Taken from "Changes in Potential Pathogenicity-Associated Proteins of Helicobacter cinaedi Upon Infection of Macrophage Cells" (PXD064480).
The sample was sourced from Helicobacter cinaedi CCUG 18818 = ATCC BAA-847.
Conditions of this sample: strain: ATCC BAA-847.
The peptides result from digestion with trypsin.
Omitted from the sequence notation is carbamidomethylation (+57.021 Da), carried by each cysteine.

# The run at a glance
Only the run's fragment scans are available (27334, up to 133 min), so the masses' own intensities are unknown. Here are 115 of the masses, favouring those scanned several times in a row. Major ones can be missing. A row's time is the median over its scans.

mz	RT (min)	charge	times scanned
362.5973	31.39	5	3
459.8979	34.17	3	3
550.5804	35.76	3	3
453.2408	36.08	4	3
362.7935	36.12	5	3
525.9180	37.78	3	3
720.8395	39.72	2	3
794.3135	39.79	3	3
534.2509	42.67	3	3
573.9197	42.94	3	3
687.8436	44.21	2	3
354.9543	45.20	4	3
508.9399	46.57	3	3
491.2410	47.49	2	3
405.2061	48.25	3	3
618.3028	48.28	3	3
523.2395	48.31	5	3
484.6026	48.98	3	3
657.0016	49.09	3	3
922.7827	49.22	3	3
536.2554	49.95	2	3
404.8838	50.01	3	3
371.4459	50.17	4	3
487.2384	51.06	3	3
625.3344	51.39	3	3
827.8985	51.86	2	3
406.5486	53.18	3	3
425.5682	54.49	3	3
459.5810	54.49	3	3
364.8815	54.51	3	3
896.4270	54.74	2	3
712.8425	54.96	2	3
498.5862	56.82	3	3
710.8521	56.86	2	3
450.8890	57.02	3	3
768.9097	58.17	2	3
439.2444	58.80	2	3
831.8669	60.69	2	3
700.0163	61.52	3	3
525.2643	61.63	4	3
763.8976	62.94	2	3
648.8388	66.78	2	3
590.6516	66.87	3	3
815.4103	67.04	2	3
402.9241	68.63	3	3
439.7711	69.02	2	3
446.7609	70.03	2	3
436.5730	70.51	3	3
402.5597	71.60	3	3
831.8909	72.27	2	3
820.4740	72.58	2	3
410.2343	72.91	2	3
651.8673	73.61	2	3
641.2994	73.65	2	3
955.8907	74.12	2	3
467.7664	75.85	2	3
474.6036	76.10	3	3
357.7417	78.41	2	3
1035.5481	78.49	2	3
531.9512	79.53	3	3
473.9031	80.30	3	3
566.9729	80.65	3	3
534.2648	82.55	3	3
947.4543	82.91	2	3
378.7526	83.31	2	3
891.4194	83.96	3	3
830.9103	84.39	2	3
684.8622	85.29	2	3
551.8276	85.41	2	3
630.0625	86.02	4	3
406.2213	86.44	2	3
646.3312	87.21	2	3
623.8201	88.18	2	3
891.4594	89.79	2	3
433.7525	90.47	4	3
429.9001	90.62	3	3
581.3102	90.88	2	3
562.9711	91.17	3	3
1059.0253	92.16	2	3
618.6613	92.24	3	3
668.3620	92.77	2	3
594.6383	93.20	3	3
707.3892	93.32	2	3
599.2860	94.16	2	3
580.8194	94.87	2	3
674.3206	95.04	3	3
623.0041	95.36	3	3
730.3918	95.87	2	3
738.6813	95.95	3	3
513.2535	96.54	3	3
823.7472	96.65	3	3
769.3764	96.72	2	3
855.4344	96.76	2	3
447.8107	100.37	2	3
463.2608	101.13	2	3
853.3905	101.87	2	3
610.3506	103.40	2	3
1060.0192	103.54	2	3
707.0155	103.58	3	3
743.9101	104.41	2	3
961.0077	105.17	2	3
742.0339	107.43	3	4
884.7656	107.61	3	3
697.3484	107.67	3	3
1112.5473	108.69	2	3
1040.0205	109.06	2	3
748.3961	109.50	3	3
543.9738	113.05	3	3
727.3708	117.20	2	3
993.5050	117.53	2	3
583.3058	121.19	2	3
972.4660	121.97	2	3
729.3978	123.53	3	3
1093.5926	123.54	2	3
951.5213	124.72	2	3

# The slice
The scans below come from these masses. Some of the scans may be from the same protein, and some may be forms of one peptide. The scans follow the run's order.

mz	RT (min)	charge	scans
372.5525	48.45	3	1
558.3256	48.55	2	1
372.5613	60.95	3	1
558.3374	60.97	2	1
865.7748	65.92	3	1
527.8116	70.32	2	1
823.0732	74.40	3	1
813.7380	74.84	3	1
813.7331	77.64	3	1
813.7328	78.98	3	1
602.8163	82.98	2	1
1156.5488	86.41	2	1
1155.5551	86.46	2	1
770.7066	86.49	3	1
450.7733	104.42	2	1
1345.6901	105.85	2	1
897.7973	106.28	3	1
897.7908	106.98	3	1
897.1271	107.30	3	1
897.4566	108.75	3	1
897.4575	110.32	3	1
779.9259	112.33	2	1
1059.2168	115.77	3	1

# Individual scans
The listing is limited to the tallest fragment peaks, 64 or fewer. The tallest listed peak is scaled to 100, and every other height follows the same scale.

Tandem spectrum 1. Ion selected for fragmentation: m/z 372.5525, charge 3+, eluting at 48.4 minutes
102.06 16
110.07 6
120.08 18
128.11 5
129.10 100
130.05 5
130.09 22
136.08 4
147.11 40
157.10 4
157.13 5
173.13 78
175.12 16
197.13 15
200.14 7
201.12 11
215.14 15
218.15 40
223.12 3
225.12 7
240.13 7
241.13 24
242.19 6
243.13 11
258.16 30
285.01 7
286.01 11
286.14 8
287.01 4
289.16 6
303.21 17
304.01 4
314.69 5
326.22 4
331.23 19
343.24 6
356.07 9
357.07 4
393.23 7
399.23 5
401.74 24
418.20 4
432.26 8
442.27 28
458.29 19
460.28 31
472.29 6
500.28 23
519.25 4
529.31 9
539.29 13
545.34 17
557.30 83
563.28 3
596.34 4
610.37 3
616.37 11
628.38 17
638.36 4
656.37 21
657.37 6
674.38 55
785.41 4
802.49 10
Sequence: TRIEGVELAK - almost certain
Source protein: SPFH/Band 7/PHB domain protein (HCBAA847_1354, A0AAI8MNK7)
Labelled peaks: y1+ (147.11); y2+ (218.15); y3+ (331.23); y4+ (460.28); y6+ (616.37); b2+ (258.16); b4+ (500.28); b5+ (557.30); b6+ (656.37); b7+ (785.41); y1-H2O+ (129.10); y1-NH3+ (130.09); y2-H2O+ (200.14); y2-NH3+ (201.12); y4-H2O+ (442.27); b2-NH3+ (241.13); b5-H2O+ (539.29); b6-H2O+ (638.36); a3+ (343.24); a4+ (472.29); a5+ (529.31); a6+ (628.38); int. GV (157.10); int. IE-CO (215.14); int. IE-H2O (225.12); int. IE (243.13); int. EGV (286.14); immonium E (102.06)

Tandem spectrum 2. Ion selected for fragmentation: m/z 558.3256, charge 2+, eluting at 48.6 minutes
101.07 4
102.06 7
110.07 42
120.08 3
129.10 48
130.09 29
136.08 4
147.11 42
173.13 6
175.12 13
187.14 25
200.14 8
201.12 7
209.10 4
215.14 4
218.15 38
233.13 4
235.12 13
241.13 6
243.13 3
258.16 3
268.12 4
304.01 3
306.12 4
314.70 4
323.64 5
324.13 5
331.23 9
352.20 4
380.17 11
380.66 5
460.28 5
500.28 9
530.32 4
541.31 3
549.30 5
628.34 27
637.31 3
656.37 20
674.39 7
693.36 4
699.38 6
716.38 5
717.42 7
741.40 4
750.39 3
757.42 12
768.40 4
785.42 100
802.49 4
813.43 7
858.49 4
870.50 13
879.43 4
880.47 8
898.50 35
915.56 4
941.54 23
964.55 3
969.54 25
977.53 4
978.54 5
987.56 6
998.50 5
Same neutral mass as scan 1, in a different charge state and at about the same time. Shared peaks include scan 1's b2+, b4+, b6+, b7+, y1+, y2+, y3+ and y4+.
Sequence: TRIEGVELAK - almost certain
Source protein: SPFH/Band 7/PHB domain protein (HCBAA847_1354, A0AAI8MNK7)
Labelled peaks: y1+ (147.11); y2+ (218.15); y3+ (331.23); y4+ (460.28); y8+ (858.49); b2+ (258.16); b4+ (500.28); b6+ (656.37); b7+ (785.42); b8+ (898.50); b9+ (969.54); y1-H2O+ (129.10); y1-NH3+ (130.09); y2-H2O+ (200.14); y2-NH3+ (201.12); b2-NH3+ (241.13); a7+ (757.42); a8+ (870.50); a9+ (941.54); int. IE-CO (215.14); int. IE (243.13); immonium E (102.06)

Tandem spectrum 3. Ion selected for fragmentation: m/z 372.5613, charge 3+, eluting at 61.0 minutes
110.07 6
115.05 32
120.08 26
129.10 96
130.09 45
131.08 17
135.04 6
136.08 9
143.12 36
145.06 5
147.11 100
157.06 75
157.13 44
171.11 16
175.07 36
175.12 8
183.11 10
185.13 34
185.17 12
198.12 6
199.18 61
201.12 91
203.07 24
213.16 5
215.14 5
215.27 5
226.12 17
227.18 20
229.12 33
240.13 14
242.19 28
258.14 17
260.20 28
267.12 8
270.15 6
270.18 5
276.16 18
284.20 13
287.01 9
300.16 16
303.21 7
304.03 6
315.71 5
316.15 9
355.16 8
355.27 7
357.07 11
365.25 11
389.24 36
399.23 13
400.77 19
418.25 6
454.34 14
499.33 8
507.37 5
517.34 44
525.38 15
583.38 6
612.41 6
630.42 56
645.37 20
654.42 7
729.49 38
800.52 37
Sequence: SDLAVIKIEK - almost certain
Source protein: Serine protease Do (htrA, A0AAI8QHA8)
Labelled peaks: y1+ (147.11); y2+ (276.16); y3+ (389.24); y4+ (517.34); y5+ (630.42); y5++ (315.71); y6+ (729.49); y6++ (365.25); y7+ (800.52); y7++ (400.77); b2+ (203.07); b3+ (316.15); y1-H2O+ (129.10); y1-NH3+ (130.09); y2-H2O+ (258.14); y4-H2O+ (499.33); y5-H2O+ (612.41); a2+ (175.07); int. LAV (284.20); int. DLA (300.16); int. IKI (355.27); int. DLAV (399.23); int. VIKI (454.34)

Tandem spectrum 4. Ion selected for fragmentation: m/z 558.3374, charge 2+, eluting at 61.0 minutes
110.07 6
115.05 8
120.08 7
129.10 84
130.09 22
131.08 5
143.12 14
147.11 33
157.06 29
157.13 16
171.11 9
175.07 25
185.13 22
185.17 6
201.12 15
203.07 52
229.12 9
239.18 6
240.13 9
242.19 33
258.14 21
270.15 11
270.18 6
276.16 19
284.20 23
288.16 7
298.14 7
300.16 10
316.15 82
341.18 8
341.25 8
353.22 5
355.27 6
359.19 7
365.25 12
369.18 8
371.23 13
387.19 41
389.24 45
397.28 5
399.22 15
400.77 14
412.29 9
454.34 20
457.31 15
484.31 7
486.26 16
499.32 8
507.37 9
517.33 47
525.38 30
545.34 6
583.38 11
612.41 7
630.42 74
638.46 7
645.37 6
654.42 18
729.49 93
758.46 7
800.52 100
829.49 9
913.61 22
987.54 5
Same neutral mass as scan 3, in a different charge state and at about the same time. Recurring here: that scan's y2+, y3+, y4+, y5+, y6+, y6++, y7+ and y7++.
Sequence: SDLAVIKIEK - almost certain
Source protein: Serine protease Do (htrA, A0AAI8QHA8)
Labelled peaks: y1+ (147.11); y2+ (276.16); y3+ (389.24); y4+ (517.33); y5+ (630.42); y6+ (729.49); y6++ (365.25); y7+ (800.52); y7++ (400.77); y8+ (913.61); y8++ (457.31); b2+ (203.07); b3+ (316.15); b4+ (387.19); b5+ (486.26); y1-H2O+ (129.10); y1-NH3+ (130.09); y2-H2O+ (258.14); y3-H2O+ (371.23); y4-H2O+ (499.32); y5-H2O+ (612.41); b3-H2O+ (298.14); b4-H2O+ (369.18); a2+ (175.07); a3+ (288.16); a4+ (359.19); int. AV-CO (143.12); int. LA-CO (157.13); int. AV (171.11); int. LA (185.13); int. DL-CO (201.12); int. DL (229.12); int. IK (242.19); int. LAV (284.20); int. DLA (300.16); int. VIK (341.25); int. IKI (355.27); int. LAVI (397.28); int. DLAV (399.22); int. AVIK (412.29); int. VIKI (454.34); int. IKIE (484.31)

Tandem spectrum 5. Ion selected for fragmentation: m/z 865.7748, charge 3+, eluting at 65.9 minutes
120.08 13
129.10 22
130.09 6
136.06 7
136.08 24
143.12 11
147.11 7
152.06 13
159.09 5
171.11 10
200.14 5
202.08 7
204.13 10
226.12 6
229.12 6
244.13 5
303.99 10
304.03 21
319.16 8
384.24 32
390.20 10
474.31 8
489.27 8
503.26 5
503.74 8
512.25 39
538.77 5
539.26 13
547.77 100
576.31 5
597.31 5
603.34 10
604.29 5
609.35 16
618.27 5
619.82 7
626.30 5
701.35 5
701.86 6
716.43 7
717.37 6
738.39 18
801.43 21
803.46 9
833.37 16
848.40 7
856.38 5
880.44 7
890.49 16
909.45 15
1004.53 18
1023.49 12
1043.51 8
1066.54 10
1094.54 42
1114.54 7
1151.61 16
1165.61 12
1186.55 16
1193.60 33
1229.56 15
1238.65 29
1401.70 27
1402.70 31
Sequence: RINPQEGNNAVYSFNSSIEQAKK with an M+1 precursor - almost certain
Source protein: Serine protease Do (htrA, A0AAI8QHA8)
Labelled peaks: y1+ (147.11); y4+ (474.31); y5+ (603.34); y6+ (716.43); y7+ (803.46); y8+ (890.49); y9+ (1004.53); y10+ (1151.61); y10++ (576.31); y11+ (1238.65); y11++ (619.82); y12+ (1401.70); y12++ (701.35); b3+ (384.24); b5+ (609.35); b6+ (738.39); b8+ (909.45); b9+ (1023.49); b9++ (512.25); b10+ (1094.54); b10++ (547.77); b11+ (1193.60); b11++ (597.31); y1-H2O+ (129.10); y1-NH3+ (130.09); b9-H2O++ (503.26); b9-NH3++ (503.74); b10-H2O++ (538.77); b10-NH3++ (539.26); a10+ (1066.54); a11+ (1165.61); int. AV-CO (143.12); int. AV (171.11); int. AK (200.14); int. NS (202.08); int. PQ (226.12); immonium F (120.08); immonium Y (136.08); y12++ M+1 (701.86); y12+ M+1 (1402.70)

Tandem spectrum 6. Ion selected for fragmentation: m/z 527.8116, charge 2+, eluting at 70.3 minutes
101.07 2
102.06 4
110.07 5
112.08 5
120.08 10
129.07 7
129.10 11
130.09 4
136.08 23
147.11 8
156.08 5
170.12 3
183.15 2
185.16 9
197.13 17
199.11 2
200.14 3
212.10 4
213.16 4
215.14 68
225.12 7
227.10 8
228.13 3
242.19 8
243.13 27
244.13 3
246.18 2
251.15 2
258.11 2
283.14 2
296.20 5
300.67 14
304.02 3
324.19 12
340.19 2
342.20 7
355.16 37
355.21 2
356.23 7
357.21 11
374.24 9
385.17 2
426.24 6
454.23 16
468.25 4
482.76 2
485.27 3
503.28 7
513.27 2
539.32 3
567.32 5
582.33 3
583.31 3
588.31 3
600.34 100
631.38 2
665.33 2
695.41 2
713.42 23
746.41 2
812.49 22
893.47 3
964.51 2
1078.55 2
Sequence: EIVLPEQVK - almost certain
Source protein: SPFH/Band 7/PHB domain protein (HCBAA847_1354, A0AAI8MNK7)
Labelled peaks: y1+ (147.11); y2+ (246.18); y3+ (374.24); y4+ (503.28); y5+ (600.34); y5++ (300.67); y6+ (713.42); y6++ (357.21); y7+ (812.49); b2+ (243.13); b3+ (342.20); y1-H2O+ (129.10); y1-NH3+ (130.09); y3-H2O+ (356.23); y4-H2O+ (485.27); y5-H2O+ (582.33); y5-NH3+ (583.31); y6-H2O+ (695.41); b2-H2O+ (225.12); b3-H2O+ (324.19); a1+ (102.06); a2+ (215.14); int. IV-CO (185.16); int. PE-CO (199.11); int. QV-CO (200.14); int. IV (213.16); int. PE (227.10); int. QV (228.13); int. EQ (258.11); int. PEQ (355.16); int. PEQV (454.23); int. LPEQ (468.25); immonium Q (101.07)
Apparently also in the isolation window: ELYPNAFDKENLK, 3+, precursor 527.60. Ions: y5+ (631.38); y6+ (746.41); y7+ (893.47); y8+ (964.51); y9+ (1078.55)

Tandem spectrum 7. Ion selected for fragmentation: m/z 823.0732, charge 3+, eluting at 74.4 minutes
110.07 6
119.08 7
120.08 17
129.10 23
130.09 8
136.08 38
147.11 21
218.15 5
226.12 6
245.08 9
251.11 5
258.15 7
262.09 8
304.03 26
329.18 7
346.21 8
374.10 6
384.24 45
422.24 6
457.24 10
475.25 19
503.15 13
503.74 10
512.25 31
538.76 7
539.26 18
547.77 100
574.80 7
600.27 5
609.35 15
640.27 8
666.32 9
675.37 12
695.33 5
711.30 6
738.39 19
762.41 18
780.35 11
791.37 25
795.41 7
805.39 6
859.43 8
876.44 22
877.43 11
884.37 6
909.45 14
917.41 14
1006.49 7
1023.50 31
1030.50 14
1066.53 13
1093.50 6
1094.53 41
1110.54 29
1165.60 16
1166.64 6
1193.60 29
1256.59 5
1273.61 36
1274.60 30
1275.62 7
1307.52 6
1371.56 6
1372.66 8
Sequence: RINPQEGNNAVYSFNSSIEQAK with an M+1 precursor - almost certain
Source protein: Serine protease Do (htrA, A0AAI8QHA8)
Labelled peaks: y1+ (147.11); y2+ (218.15); y3+ (346.21); y4+ (475.25); y6+ (675.37); y7+ (762.41); y8+ (876.44); y10+ (1110.54); y11+ (1273.61); y12+ (1372.66); b3+ (384.24); b5+ (609.35); b6+ (738.39); b7+ (795.41); b8+ (909.45); b9+ (1023.50); b9++ (512.25); b10+ (1094.53); b10++ (547.77); b11+ (1193.60); y1-H2O+ (129.10); y1-NH3+ (130.09); y3-NH3+ (329.18); y4-H2O+ (457.24); y8-NH3+ (859.43); y11-NH3+ (1256.59); b9-NH3+ (1006.49); b9-NH3++ (503.74); b10-H2O++ (538.76); b10-NH3++ (539.26); a10+ (1066.53); a11+ (1165.60); int. PQ (226.12); int. PQEGNN (640.27); immonium F (120.08); immonium Y (136.08)

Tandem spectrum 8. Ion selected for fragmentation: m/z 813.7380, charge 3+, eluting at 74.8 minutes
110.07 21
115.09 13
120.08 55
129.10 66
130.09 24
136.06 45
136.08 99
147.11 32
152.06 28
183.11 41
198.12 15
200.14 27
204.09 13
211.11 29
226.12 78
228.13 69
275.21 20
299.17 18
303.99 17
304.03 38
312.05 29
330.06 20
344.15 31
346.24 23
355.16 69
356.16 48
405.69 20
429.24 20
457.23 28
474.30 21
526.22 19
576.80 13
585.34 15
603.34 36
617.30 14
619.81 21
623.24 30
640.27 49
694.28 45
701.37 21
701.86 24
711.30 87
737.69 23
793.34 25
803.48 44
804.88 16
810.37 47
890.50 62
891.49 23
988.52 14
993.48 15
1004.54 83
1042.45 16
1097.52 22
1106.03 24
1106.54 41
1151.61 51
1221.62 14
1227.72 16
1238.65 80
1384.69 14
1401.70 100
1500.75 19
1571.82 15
Sequence: INPQEGNNAVYSFNSSIEQAKK with an M+1 precursor - almost certain
Source protein: Serine protease Do (htrA, A0AAI8QHA8)
Labelled peaks: y1+ (147.11); y2+ (275.21); y3+ (346.24); y4+ (474.30); y5+ (603.34); y7+ (803.48); y8+ (890.50); y9+ (1004.54); y10+ (1151.61); y11+ (1238.65); y11++ (619.81); y12+ (1401.70); y13+ (1500.75); y14+ (1571.82); y18++ (993.48); y20++ (1106.03); y20+++ (737.69); b2+ (228.13); y1-H2O+ (129.10); y1-NH3+ (130.09); y5-H2O+ (585.34); y11-NH3+ (1221.62); y12-NH3+ (1384.69); y20-NH3++ (1097.52); b2-NH3+ (211.11); a2+ (200.14); int. PQ-CO (198.12); int. PQ (226.12); int. PQE (355.16); int. PQEGN (526.22); int. PQEGNN (640.27); immonium F (120.08); immonium Y (136.08); y20++ M+1 (1106.54)

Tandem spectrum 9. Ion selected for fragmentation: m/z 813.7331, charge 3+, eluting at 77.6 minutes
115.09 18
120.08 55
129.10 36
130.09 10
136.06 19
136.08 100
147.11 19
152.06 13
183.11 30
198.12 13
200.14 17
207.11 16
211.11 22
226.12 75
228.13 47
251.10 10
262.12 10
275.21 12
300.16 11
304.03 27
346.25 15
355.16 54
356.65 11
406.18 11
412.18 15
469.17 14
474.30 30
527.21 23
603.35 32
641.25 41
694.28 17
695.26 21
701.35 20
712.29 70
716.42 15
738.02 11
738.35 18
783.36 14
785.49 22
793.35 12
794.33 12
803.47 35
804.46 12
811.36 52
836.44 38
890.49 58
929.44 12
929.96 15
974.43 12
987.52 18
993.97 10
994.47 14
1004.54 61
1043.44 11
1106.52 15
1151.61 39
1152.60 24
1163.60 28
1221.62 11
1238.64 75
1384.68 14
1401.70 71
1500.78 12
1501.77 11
Sequence: INPQEGNN(deam)AVYSFNSSIEQAKK - about even; INPQEGN(deam)NAVYSFNSSIEQAKK - about even
Too few site-determining ions to place the modification firmly.
Source protein: Serine protease Do (htrA, A0AAI8QHA8)
Labelled peaks, taking the likeliest candidate: y1+ (147.11); y2+ (275.21); y3+ (346.25); y4+ (474.30); y5+ (603.35); y6+ (716.42); y7+ (803.47); y8+ (890.49); y9+ (1004.54); y10+ (1151.61); y11+ (1238.64); y12+ (1401.70); y12++ (701.35); y13+ (1500.78); y17++ (929.44); y18++ (993.97); y20++ (1106.52); b2+ (228.13); y1-H2O+ (129.10); y1-NH3+ (130.09); y9-NH3+ (987.52); y11-NH3+ (1221.62); y12-NH3+ (1384.68); b2-NH3+ (211.11); a2+ (200.14); int. PQ-CO (198.12); int. PQ (226.12); int. YS (251.10); int. FN (262.12); int. PQE (355.16); int. PQEG (412.18); int. PQEGNN(deam) (641.25); immonium F (120.08); immonium Y (136.08); y18++ M+1 (994.47)

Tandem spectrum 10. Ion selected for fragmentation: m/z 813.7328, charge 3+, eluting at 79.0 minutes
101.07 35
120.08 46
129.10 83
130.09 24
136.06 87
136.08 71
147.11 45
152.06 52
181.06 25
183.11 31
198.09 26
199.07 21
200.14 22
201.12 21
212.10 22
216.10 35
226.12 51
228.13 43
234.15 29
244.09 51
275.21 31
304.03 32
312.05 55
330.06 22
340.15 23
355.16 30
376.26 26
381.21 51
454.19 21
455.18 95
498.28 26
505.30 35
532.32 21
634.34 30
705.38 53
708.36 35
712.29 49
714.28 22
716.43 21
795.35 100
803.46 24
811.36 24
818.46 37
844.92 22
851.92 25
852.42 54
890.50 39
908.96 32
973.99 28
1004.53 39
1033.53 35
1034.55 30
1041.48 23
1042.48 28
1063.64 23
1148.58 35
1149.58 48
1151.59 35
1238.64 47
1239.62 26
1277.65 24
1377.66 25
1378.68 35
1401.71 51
Sequence: INPQEGNN(deam)AVYSFNSSIEQAKK - about even; INPQEGN(deam)NAVYSFNSSIEQAKK - less likely; INPQ(deam)EGNNAVYSFNSSIEQAKK - less likely
Source protein: Serine protease Do (htrA, A0AAI8QHA8)
Labelled peaks, taking the likeliest candidate: y1+ (147.11); y2+ (275.21); y6+ (716.43); y7+ (803.46); y8+ (890.50); y9+ (1004.53); y11+ (1238.64); y12+ (1401.71); b2+ (228.13); y1-H2O+ (129.10); y1-NH3+ (130.09); a2+ (200.14); int. PQE (355.16); immonium Q (101.07); immonium F (120.08); immonium Y (136.08)

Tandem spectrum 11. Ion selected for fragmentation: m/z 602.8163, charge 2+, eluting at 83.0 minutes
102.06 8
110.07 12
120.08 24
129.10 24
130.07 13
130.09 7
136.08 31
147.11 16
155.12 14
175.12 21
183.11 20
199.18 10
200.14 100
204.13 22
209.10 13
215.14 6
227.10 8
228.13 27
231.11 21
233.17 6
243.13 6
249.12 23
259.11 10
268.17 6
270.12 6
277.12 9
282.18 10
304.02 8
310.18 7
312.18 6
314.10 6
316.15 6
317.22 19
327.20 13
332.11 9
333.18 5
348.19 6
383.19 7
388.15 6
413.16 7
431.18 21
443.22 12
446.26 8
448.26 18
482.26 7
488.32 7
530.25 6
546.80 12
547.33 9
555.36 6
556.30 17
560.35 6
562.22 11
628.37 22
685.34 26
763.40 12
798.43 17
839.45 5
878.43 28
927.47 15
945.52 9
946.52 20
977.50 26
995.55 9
Sequence: NLVDSEVMLGK - almost certain
Source protein: Ribosomal protein uS12 methylthiotransferase RimO (rimO, A0AAI8QH70)
Labelled peaks: y1+ (147.11); y2+ (204.13); y3+ (317.22); y4+ (448.26); y5+ (547.33); y7+ (763.40); y8+ (878.43); y9+ (977.50); b2+ (228.13); b3+ (327.20); y1-H2O+ (129.10); y1-NH3+ (130.09); b3-NH3+ (310.18); a2+ (200.14); int. DSE-H2O (314.10); int. SEV (316.15); int. DSE (332.11); int. VDSE (431.18); immonium E (102.06)

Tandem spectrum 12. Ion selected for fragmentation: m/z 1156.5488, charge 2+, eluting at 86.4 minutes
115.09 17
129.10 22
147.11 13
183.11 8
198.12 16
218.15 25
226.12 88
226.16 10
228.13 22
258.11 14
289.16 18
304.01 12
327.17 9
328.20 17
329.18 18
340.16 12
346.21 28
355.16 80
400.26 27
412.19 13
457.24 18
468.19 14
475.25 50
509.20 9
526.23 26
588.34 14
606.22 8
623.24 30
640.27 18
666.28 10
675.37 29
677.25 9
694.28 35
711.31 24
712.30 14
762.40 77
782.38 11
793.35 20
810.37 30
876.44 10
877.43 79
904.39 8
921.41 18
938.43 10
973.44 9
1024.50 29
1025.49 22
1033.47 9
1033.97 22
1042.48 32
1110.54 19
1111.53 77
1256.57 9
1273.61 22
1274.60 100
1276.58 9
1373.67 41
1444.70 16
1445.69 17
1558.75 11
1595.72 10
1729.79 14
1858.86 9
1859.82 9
Sequence: INPQEGNNAVYSFN(deam)SSIEQAK with an M+1 precursor - highly likely
Source protein: Serine protease Do (htrA, A0AAI8QHA8)
Labelled peaks: y1+ (147.11); y2+ (218.15); y3+ (346.21); y4+ (475.25); y5+ (588.34); y6+ (675.37); y7+ (762.40); y8+ (877.43); y9+ (1024.50); y10+ (1111.53); y11+ (1274.60); y12+ (1373.67); y13+ (1444.70); y14+ (1558.75); y16+ (1729.79); y17+ (1858.86); y19++ (1042.48); b2+ (228.13); b9+ (938.43); y1-H2O+ (129.10); y3-H2O+ (328.20); y3-NH3+ (329.18); y4-H2O+ (457.24); y11-H2O+ (1256.57); y19-H2O++ (1033.47); y19-NH3++ (1033.97); b9-NH3+ (921.41); int. PQ-CO (198.12); int. PQ (226.12); int. QE (258.11); int. NPQ (340.16); int. PQE (355.16); int. PQEG (412.19); int. PQEGN (526.23); int. PQEGNN (640.27); y13+ M+1 (1445.69)

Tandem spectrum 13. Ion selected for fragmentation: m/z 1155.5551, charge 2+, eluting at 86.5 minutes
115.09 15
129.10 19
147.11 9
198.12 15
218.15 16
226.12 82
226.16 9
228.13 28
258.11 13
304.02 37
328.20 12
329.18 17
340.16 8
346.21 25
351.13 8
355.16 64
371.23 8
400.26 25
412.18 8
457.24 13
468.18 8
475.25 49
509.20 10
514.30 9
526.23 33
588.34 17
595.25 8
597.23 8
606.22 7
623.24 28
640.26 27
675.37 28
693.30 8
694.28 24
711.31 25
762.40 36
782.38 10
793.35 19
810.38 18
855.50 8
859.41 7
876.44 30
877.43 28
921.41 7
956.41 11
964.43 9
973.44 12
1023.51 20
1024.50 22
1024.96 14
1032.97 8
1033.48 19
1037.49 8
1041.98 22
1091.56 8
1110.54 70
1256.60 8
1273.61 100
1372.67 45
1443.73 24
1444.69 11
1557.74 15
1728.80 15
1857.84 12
Sequence: INPQEGNNAVYSFNSSIEQAK - almost certain
Source protein: Serine protease Do (htrA, A0AAI8QHA8)
Labelled peaks: y1+ (147.11); y2+ (218.15); y3+ (346.21); y4+ (475.25); y5+ (588.34); y6+ (675.37); y7+ (762.40); y8+ (876.44); y9+ (1023.51); y10+ (1110.54); y11+ (1273.61); y12+ (1372.67); y13+ (1443.73); y14+ (1557.74); y16+ (1728.80); y17+ (1857.84); y19++ (1041.98); b2+ (228.13); b10+ (1037.49); y1-H2O+ (129.10); y3-H2O+ (328.20); y3-NH3+ (329.18); y4-H2O+ (457.24); y8-NH3+ (859.41); y11-NH3+ (1256.60); y19-H2O++ (1032.97); y19-NH3++ (1033.48); b9-NH3+ (921.41); int. PQ-CO (198.12); int. PQ (226.12); int. QE (258.11); int. NPQ (340.16); int. PQE (355.16); int. PQEG (412.18); int. PQEGN (526.23); int. PQEGNN (640.26); y9+ M+1 (1024.50)

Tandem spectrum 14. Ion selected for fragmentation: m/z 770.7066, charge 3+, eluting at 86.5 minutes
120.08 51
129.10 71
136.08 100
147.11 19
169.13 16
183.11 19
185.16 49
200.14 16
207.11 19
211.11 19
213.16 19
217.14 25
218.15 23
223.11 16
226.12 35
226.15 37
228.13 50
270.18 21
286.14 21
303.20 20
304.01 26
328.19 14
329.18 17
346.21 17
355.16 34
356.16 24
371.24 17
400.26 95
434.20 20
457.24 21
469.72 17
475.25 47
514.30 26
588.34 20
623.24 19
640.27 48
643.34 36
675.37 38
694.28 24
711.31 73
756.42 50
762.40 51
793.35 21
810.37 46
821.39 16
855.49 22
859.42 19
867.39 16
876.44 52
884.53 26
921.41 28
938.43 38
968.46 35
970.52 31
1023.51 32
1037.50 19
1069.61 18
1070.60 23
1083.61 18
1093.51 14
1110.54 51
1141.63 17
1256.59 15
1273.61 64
Same neutral mass as scan 13, in a different charge state and at about the same time. Shared peaks include that scan's y4+, y5+, y6+, y7+, y8+, y9+, y10+ and y11+.
Sequence: INPQEGNNAVYSFNSSIEQAK - almost certain
Source protein: Serine protease Do (htrA, A0AAI8QHA8)
Labelled peaks: y1+ (147.11); y2+ (218.15); y3+ (346.21); y4+ (475.25); y5+ (588.34); y6+ (675.37); y7+ (762.40); y8+ (876.44); y9+ (1023.51); y10+ (1110.54); y11+ (1273.61); b2+ (228.13); b8+ (867.39); b9+ (938.43); b10+ (1037.50); y1-H2O+ (129.10); y3-NH3+ (329.18); y4-H2O+ (457.24); y8-NH3+ (859.42); y10-NH3+ (1093.51); y11-NH3+ (1256.59); b2-NH3+ (211.11); b9-NH3+ (921.41); a2+ (200.14); int. PQ (226.12); int. PQE (355.16); int. PQEGNN (640.27); immonium F (120.08); immonium Y (136.08)

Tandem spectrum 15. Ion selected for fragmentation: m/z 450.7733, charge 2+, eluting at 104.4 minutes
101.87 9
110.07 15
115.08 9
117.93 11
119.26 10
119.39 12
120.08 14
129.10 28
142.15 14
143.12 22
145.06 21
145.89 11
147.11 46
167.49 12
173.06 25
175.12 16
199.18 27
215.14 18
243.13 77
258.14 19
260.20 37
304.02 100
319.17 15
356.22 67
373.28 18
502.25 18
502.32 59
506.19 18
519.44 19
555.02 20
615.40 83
Sequence: DGLIELIK - almost certain
Source protein: Ribosomal protein uS12 methylthiotransferase RimO (rimO, A0AAI8QH70)
Labelled peaks: y1+ (147.11); y2+ (260.20); y3+ (373.28); y4+ (502.32); y5+ (615.40); b2+ (173.06); y1-H2O+ (129.10); a2+ (145.06); a3+ (258.14); int. LIE (356.22)

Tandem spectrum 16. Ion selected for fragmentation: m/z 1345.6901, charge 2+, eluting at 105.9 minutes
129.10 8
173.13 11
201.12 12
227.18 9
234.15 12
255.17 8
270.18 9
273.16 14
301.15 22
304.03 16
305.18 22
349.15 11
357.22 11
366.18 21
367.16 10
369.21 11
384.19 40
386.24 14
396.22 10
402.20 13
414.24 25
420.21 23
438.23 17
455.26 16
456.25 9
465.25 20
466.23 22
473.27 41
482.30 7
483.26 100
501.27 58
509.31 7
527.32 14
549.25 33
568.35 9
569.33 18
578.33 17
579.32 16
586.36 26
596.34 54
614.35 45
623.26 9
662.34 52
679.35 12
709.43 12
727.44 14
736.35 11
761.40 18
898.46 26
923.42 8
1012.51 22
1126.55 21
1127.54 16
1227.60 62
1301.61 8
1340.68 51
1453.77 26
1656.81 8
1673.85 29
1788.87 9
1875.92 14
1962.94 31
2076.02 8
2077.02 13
Sequence: SLGSGVIISSDGYIITNNHVIEDASK with an M+1 precursor - almost certain
Source protein: Serine protease Do (htrA, A0AAI8QHA8)
Labelled peaks: y2+ (234.15); y3+ (305.18); y4+ (420.21); y5+ (549.25); y6+ (662.34); y7+ (761.40); y8+ (898.46); y9+ (1012.51); y10+ (1126.55); y11+ (1227.60); y12+ (1340.68); y13+ (1453.77); y15+ (1673.85); y16+ (1788.87); y17+ (1875.92); y18+ (1962.94); y19+ (2076.02); b2+ (201.12); b5+ (402.20); b6+ (501.27); b7+ (614.35); b8+ (727.44); y1-H2O+ (129.10); y15-NH3+ (1656.81); b5-H2O+ (384.19); b6-H2O+ (483.26); b7-H2O+ (596.34); b8-H2O+ (709.43); a2+ (173.13); a6+ (473.27); a7+ (586.36); int. II (227.18); int. GVI (270.18); int. GSGV (301.15); int. SGVI (357.22); y19+ M+1 (2077.02)

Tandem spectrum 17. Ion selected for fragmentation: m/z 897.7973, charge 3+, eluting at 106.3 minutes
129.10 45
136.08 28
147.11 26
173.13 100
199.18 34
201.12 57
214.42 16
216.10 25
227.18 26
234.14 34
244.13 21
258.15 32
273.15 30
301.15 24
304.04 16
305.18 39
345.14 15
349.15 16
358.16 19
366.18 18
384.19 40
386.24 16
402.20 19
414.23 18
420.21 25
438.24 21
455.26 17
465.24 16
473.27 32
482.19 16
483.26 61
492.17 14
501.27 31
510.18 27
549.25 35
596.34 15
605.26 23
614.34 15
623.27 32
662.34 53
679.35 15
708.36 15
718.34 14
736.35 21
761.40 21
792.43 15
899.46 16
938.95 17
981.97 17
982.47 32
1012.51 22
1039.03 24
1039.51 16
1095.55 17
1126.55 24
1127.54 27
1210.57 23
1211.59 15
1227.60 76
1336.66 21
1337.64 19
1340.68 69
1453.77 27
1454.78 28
Sequence: SLGSGVIISSDGYIITNNHVIEDASK with an M+2 precursor - almost certain
Source protein: Serine protease Do (htrA, A0AAI8QHA8)
Labelled peaks: y1+ (147.11); y2+ (234.14); y3+ (305.18); y4+ (420.21); y5+ (549.25); y6+ (662.34); y7+ (761.40); y9+ (1012.51); y10+ (1126.55); y11+ (1227.60); y12+ (1340.68); y13+ (1453.77); y18++ (981.97); b2+ (201.12); b3+ (258.15); b5+ (402.20); b6+ (501.27); y1-H2O+ (129.10); y11-NH3+ (1210.57); b5-H2O+ (384.19); b6-H2O+ (483.26); b7-H2O+ (596.34); a2+ (173.13); a6+ (473.27); int. II-CO (199.18); int. TN (216.10); int. II (227.18); int. SGV (244.13); int. GSGV (301.15); int. IED (358.16); immonium Y (136.08); y18++ M+1 (982.47); y10+ M+1 (1127.54); y13+ M+1 (1454.78)

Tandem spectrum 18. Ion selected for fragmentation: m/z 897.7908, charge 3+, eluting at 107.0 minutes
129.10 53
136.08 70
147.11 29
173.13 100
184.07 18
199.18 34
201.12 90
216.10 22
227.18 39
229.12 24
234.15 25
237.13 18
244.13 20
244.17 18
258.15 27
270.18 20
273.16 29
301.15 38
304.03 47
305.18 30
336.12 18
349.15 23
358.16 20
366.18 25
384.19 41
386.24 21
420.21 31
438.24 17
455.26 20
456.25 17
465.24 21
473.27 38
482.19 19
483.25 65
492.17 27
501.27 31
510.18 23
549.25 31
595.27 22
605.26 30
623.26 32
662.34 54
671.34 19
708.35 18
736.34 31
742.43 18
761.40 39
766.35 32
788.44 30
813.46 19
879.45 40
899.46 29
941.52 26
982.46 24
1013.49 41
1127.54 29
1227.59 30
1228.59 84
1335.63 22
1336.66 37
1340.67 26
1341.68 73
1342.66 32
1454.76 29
Sequence: SLGSGVIISSDGYIITNN(deam)HVIEDASK with an M+1 precursor - more likely than not; SLGSGVIISSDGYIITN(deam)NHVIEDASK with an M+1 precursor - less likely
Source protein: Serine protease Do (htrA, A0AAI8QHA8)
Labelled peaks, taking the likeliest candidate: y1+ (147.11); y2+ (234.15); y3+ (305.18); y4+ (420.21); y5+ (549.25); y6+ (662.34); y7+ (761.40); y9+ (1013.49); y10+ (1127.54); y11+ (1228.59); y12+ (1341.68); y12++ (671.34); y13+ (1454.76); y18++ (982.46); b2+ (201.12); b3+ (258.15); b6+ (501.27); y1-H2O+ (129.10); b5-H2O+ (384.19); b6-H2O+ (483.25); a2+ (173.13); a6+ (473.27); int. II-CO (199.18); int. TN (216.10); int. II (227.18); int. HV (237.13); int. SGV (244.13); int. GVI (270.18); int. GSGV (301.15); int. DGY (336.12); int. IED (358.16); int. N(deam)HVI (465.24); immonium Y (136.08)

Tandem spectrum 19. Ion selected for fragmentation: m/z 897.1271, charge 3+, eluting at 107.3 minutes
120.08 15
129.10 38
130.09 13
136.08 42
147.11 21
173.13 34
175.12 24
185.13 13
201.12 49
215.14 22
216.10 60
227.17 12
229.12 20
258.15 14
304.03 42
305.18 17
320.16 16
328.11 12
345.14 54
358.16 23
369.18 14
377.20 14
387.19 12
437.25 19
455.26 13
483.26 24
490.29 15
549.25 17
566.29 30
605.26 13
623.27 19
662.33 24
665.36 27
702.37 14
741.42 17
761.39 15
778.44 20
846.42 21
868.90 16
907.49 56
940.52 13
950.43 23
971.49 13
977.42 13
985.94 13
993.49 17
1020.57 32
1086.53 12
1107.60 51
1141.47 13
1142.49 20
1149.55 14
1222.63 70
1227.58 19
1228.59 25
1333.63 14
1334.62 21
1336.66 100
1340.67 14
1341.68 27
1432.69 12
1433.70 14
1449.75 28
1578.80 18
Sequence: SLGSGVIISSDGYIITNNHVIEDASK - highly likely
Source protein: Serine protease Do (htrA, A0AAI8QHA8)
Labelled peaks: y1+ (147.11); y3+ (305.18); y5+ (549.25); y6+ (662.33); y7+ (761.39); y11+ (1227.58); y12+ (1340.67); b2+ (201.12); b3+ (258.15); y1-H2O+ (129.10); y1-NH3+ (130.09); y20-NH3++ (1086.53); b6-H2O+ (483.26); a2+ (173.13); int. IED (358.16); immonium Y (136.08); y11+ M+1 (1228.59)

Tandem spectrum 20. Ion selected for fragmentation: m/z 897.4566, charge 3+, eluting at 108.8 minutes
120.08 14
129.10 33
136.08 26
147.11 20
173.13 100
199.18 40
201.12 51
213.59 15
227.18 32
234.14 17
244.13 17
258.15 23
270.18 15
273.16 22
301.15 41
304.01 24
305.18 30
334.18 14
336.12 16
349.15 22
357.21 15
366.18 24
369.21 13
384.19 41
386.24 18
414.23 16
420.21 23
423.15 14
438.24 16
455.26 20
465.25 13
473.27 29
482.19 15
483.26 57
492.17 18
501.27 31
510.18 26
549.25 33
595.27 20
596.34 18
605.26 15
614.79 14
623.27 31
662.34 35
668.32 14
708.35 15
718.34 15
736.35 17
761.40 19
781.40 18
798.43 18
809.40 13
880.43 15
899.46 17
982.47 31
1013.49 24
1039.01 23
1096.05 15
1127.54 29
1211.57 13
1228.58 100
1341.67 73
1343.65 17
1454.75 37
Compared with scan 19, the neutral mass is about 0.99 Da heavier. Recurring here: that scan's b2+, b3+, y1+, y3+, y5+, y6+ and y7+. Shifted by that mass: scan 19's y11+ to 1228.58, y12+ to 1341.67.
Sequence: SLGSGVIISSDGYIITNN(deam)HVIEDASK - more likely than not; SLGSGVIISSDGYIITN(deam)NHVIEDASK - less likely
Too few site-determining ions to place the modification firmly.
Source protein: Serine protease Do (htrA, A0AAI8QHA8)
Labelled peaks, taking the likeliest candidate: y1+ (147.11); y2+ (234.14); y3+ (305.18); y4+ (420.21); y5+ (549.25); y6+ (662.34); y7+ (761.40); y9+ (1013.49); y10+ (1127.54); y11+ (1228.58); y11++ (614.79); y12+ (1341.67); y13+ (1454.75); y18++ (982.47); y19++ (1039.01); b2+ (201.12); b3+ (258.15); b6+ (501.27); y1-H2O+ (129.10); b5-H2O+ (384.19); b6-H2O+ (483.26); b7-H2O+ (596.34); a2+ (173.13); a6+ (473.27); int. II-CO (199.18); int. II (227.18); int. SGV (244.13); int. GVI (270.18); int. GSGV (301.15); int. GYI (334.18); int. DGY (336.12); int. SGVI (357.21); int. SDGY (423.15); int. N(deam)HVI (465.25); immonium Y (136.08)

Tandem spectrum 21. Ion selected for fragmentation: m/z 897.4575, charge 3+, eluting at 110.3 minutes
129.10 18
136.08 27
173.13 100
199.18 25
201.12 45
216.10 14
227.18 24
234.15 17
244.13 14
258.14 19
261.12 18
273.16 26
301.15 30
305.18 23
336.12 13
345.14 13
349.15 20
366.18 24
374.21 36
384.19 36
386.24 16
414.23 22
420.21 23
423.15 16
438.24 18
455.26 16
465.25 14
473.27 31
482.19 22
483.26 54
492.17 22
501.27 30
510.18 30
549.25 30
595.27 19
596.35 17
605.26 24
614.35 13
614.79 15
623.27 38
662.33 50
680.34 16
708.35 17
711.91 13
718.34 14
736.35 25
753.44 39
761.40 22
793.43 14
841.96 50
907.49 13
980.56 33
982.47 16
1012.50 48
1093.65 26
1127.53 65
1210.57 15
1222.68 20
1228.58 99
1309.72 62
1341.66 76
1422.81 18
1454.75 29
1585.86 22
Relative to scan 19, this peptide measures about 0.99 Da heavier. Recurring here: scan 19's b2+, b3+, y3+, y5+, y6+ and y7+. Shifted by that mass: that scan's y11+ to 1228.58, y12+ to 1341.66.
Sequence: SLGSGVIISSDGYIITN(deam)NHVIEDASK - highly likely
Source protein: Serine protease Do (htrA, A0AAI8QHA8)
Labelled peaks: y2+ (234.15); y3+ (305.18); y4+ (420.21); y5+ (549.25); y6+ (662.33); y7+ (761.40); y9+ (1012.50); y10+ (1127.53); y11+ (1228.58); y11++ (614.79); y12+ (1341.66); y13+ (1454.75); y18++ (982.47); b2+ (201.12); b3+ (258.14); b6+ (501.27); b7+ (614.35); y1-H2O+ (129.10); y11-H2O+ (1210.57); b5-H2O+ (384.19); b6-H2O+ (483.26); a2+ (173.13); a6+ (473.27); int. II-CO (199.18); int. II (227.18); int. SGV (244.13); int. GSGV (301.15); int. DGY (336.12); int. SDGY (423.15); immonium Y (136.08)

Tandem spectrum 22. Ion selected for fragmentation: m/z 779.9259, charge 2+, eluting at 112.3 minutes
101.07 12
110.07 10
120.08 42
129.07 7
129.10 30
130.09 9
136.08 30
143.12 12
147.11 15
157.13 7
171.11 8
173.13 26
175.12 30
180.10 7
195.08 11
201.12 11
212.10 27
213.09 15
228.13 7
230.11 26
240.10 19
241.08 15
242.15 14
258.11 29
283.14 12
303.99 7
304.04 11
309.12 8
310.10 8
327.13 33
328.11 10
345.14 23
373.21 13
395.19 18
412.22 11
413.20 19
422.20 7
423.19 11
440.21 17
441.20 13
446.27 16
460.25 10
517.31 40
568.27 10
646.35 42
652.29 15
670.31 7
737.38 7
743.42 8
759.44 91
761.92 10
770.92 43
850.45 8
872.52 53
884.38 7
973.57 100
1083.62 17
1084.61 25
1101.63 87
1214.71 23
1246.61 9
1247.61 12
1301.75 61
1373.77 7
Sequence: QESIQTILEASALR - almost certain
Source protein: Ribosomal protein uS12 methylthiotransferase RimO (rimO, A0AAI8QH70)
Labelled peaks: y1+ (175.12); y4+ (446.27); y5+ (517.31); y6+ (646.35); y7+ (759.44); y8+ (872.52); y9+ (973.57); y10+ (1101.63); y11+ (1214.71); y12+ (1301.75); b2+ (258.11); b3+ (345.14); y10-H2O+ (1083.62); y10-NH3+ (1084.61); b2-H2O+ (240.10); b2-NH3+ (241.08); b3-H2O+ (327.13); b3-NH3+ (328.11); b4-H2O+ (440.21); b4-NH3+ (441.20); b5-H2O+ (568.27); b6-NH3+ (670.31); a1+ (101.07); a2+ (230.11); precursor-H2O++ (770.92); int. SI-CO (173.13); int. SI (201.12); int. IQ (242.15)

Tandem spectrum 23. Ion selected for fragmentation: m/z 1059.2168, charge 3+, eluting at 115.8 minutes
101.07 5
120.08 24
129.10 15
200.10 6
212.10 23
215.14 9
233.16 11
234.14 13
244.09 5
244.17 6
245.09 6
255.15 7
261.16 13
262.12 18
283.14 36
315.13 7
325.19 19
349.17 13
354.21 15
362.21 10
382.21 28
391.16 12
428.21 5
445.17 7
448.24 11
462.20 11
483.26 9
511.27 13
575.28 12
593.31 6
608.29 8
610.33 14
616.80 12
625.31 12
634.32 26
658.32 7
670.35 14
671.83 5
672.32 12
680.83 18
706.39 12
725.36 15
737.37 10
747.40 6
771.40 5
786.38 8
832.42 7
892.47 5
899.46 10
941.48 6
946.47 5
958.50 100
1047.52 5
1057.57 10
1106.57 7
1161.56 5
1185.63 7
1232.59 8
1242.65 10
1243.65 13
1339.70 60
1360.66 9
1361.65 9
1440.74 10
Sequence: FNEALKENTNAQIFLTPGGAVPNIWVDSK with an M+2 precursor - almost certain
Source protein: SPFH/Band 7/PHB domain protein (HCBAA847_1354, A0AAI8MNK7)
Labelled peaks: y2+ (234.14); y3+ (349.17); y4+ (448.24); y5+ (634.32); y6+ (747.40); y8+ (958.50); y9+ (1057.57); y11+ (1185.63); y12+ (1242.65); y13+ (1339.70); y13++ (670.35); y14+ (1440.74); b2+ (262.12); b3+ (391.16); b4+ (462.20); b5+ (575.28); b7+ (832.42); b9+ (1047.52); b10+ (1161.56); b11+ (1232.59); b11++ (616.80); b12++ (680.83); b13++ (737.37); y1-H2O+ (129.10); y8-NH3+ (941.48); b2-NH3+ (245.09); b4-NH3+ (445.17); b11-NH3++ (608.29); b12-H2O++ (671.83); b12-NH3++ (672.32); int. AQ (200.10); int. PN (212.10); int. LT (215.14); int. IF-CO (233.16); int. NE (244.09); int. IF (261.16); int. PGGA (283.14); int. NEA (315.13); int. PNI (325.19); int. FLT (362.21); int. AVPN (382.21); int. NEAL (428.21); int. PNIW (511.27); int. PNIWV (610.33); int. PNIWVD (725.36); immonium Q (101.07); immonium F (120.08); y12+ M+1 (1243.65)

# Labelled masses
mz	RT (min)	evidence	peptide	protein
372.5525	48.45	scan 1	TRIEGVELAK	SPFH/Band 7/PHB domain protein (A0AAI8MNK7)
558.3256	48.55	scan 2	TRIEGVELAK	SPFH/Band 7/PHB domain protein (A0AAI8MNK7)
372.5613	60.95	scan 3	SDLAVIKIEK	htrA
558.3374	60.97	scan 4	SDLAVIKIEK	htrA
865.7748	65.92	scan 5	RINPQEGNNAVYSFNSSIEQAKK with an M+1 precursor	htrA
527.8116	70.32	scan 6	EIVLPEQVK	SPFH/Band 7/PHB domain protein (A0AAI8MNK7)
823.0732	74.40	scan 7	RINPQEGNNAVYSFNSSIEQAK with an M+1 precursor	htrA
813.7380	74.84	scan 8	INPQEGNNAVYSFNSSIEQAKK with an M+1 precursor	htrA
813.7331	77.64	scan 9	INPQEGNN(deam)AVYSFNSSIEQAKK (site uncertain)	htrA
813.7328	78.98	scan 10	INPQEGNN(deam)AVYSFNSSIEQAKK (uncertain)	htrA
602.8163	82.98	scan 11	NLVDSEVMLGK	rimO
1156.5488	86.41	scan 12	INPQEGNNAVYSFN(deam)SSIEQAK with an M+1 precursor	htrA
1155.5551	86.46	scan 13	INPQEGNNAVYSFNSSIEQAK	htrA
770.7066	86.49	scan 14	INPQEGNNAVYSFNSSIEQAK	htrA
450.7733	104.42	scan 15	DGLIELIK	rimO
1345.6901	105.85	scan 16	SLGSGVIISSDGYIITNNHVIEDASK with an M+1 precursor	htrA
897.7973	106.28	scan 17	SLGSGVIISSDGYIITNNHVIEDASK with an M+2 precursor	htrA
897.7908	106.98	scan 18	SLGSGVIISSDGYIITNN(deam)HVIEDASK with an M+1 precursor (uncertain)	htrA
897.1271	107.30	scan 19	SLGSGVIISSDGYIITNNHVIEDASK	htrA
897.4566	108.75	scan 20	SLGSGVIISSDGYIITNN(deam)HVIEDASK (site uncertain)	htrA
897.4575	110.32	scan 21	SLGSGVIISSDGYIITN(deam)NHVIEDASK	htrA
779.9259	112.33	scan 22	QESIQTILEASALR	rimO
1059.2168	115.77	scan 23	FNEALKENTNAQIFLTPGGAVPNIWVDSK with an M+2 precursor	SPFH/Band 7/PHB domain protein (A0AAI8MNK7)

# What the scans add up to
- Scans 1, 2, 6 and 23: 3 peptides of SPFH/Band 7/PHB domain protein (HCBAA847_1354, A0AAI8MNK7). These scans cover residues 262-280 and 338-366 of its 376 residues.
- Scans 3, 4, 5, 7, 8, 9, 10, 12, 13, 14, 16, 17, 18, 19, 20 and 21: 6 peptides of Serine protease Do (htrA, A0AAI8QHA8). These scans cover residues 35-57, 102-127 and 150-159 of its 481 residues.
- Scans 11, 15 and 22: 3 peptides of Ribosomal protein uS12 methylthiotransferase RimO (rimO, A0AAI8QH70). These scans cover residues 18-28, 57-70 and 207-214 of its 447 residues.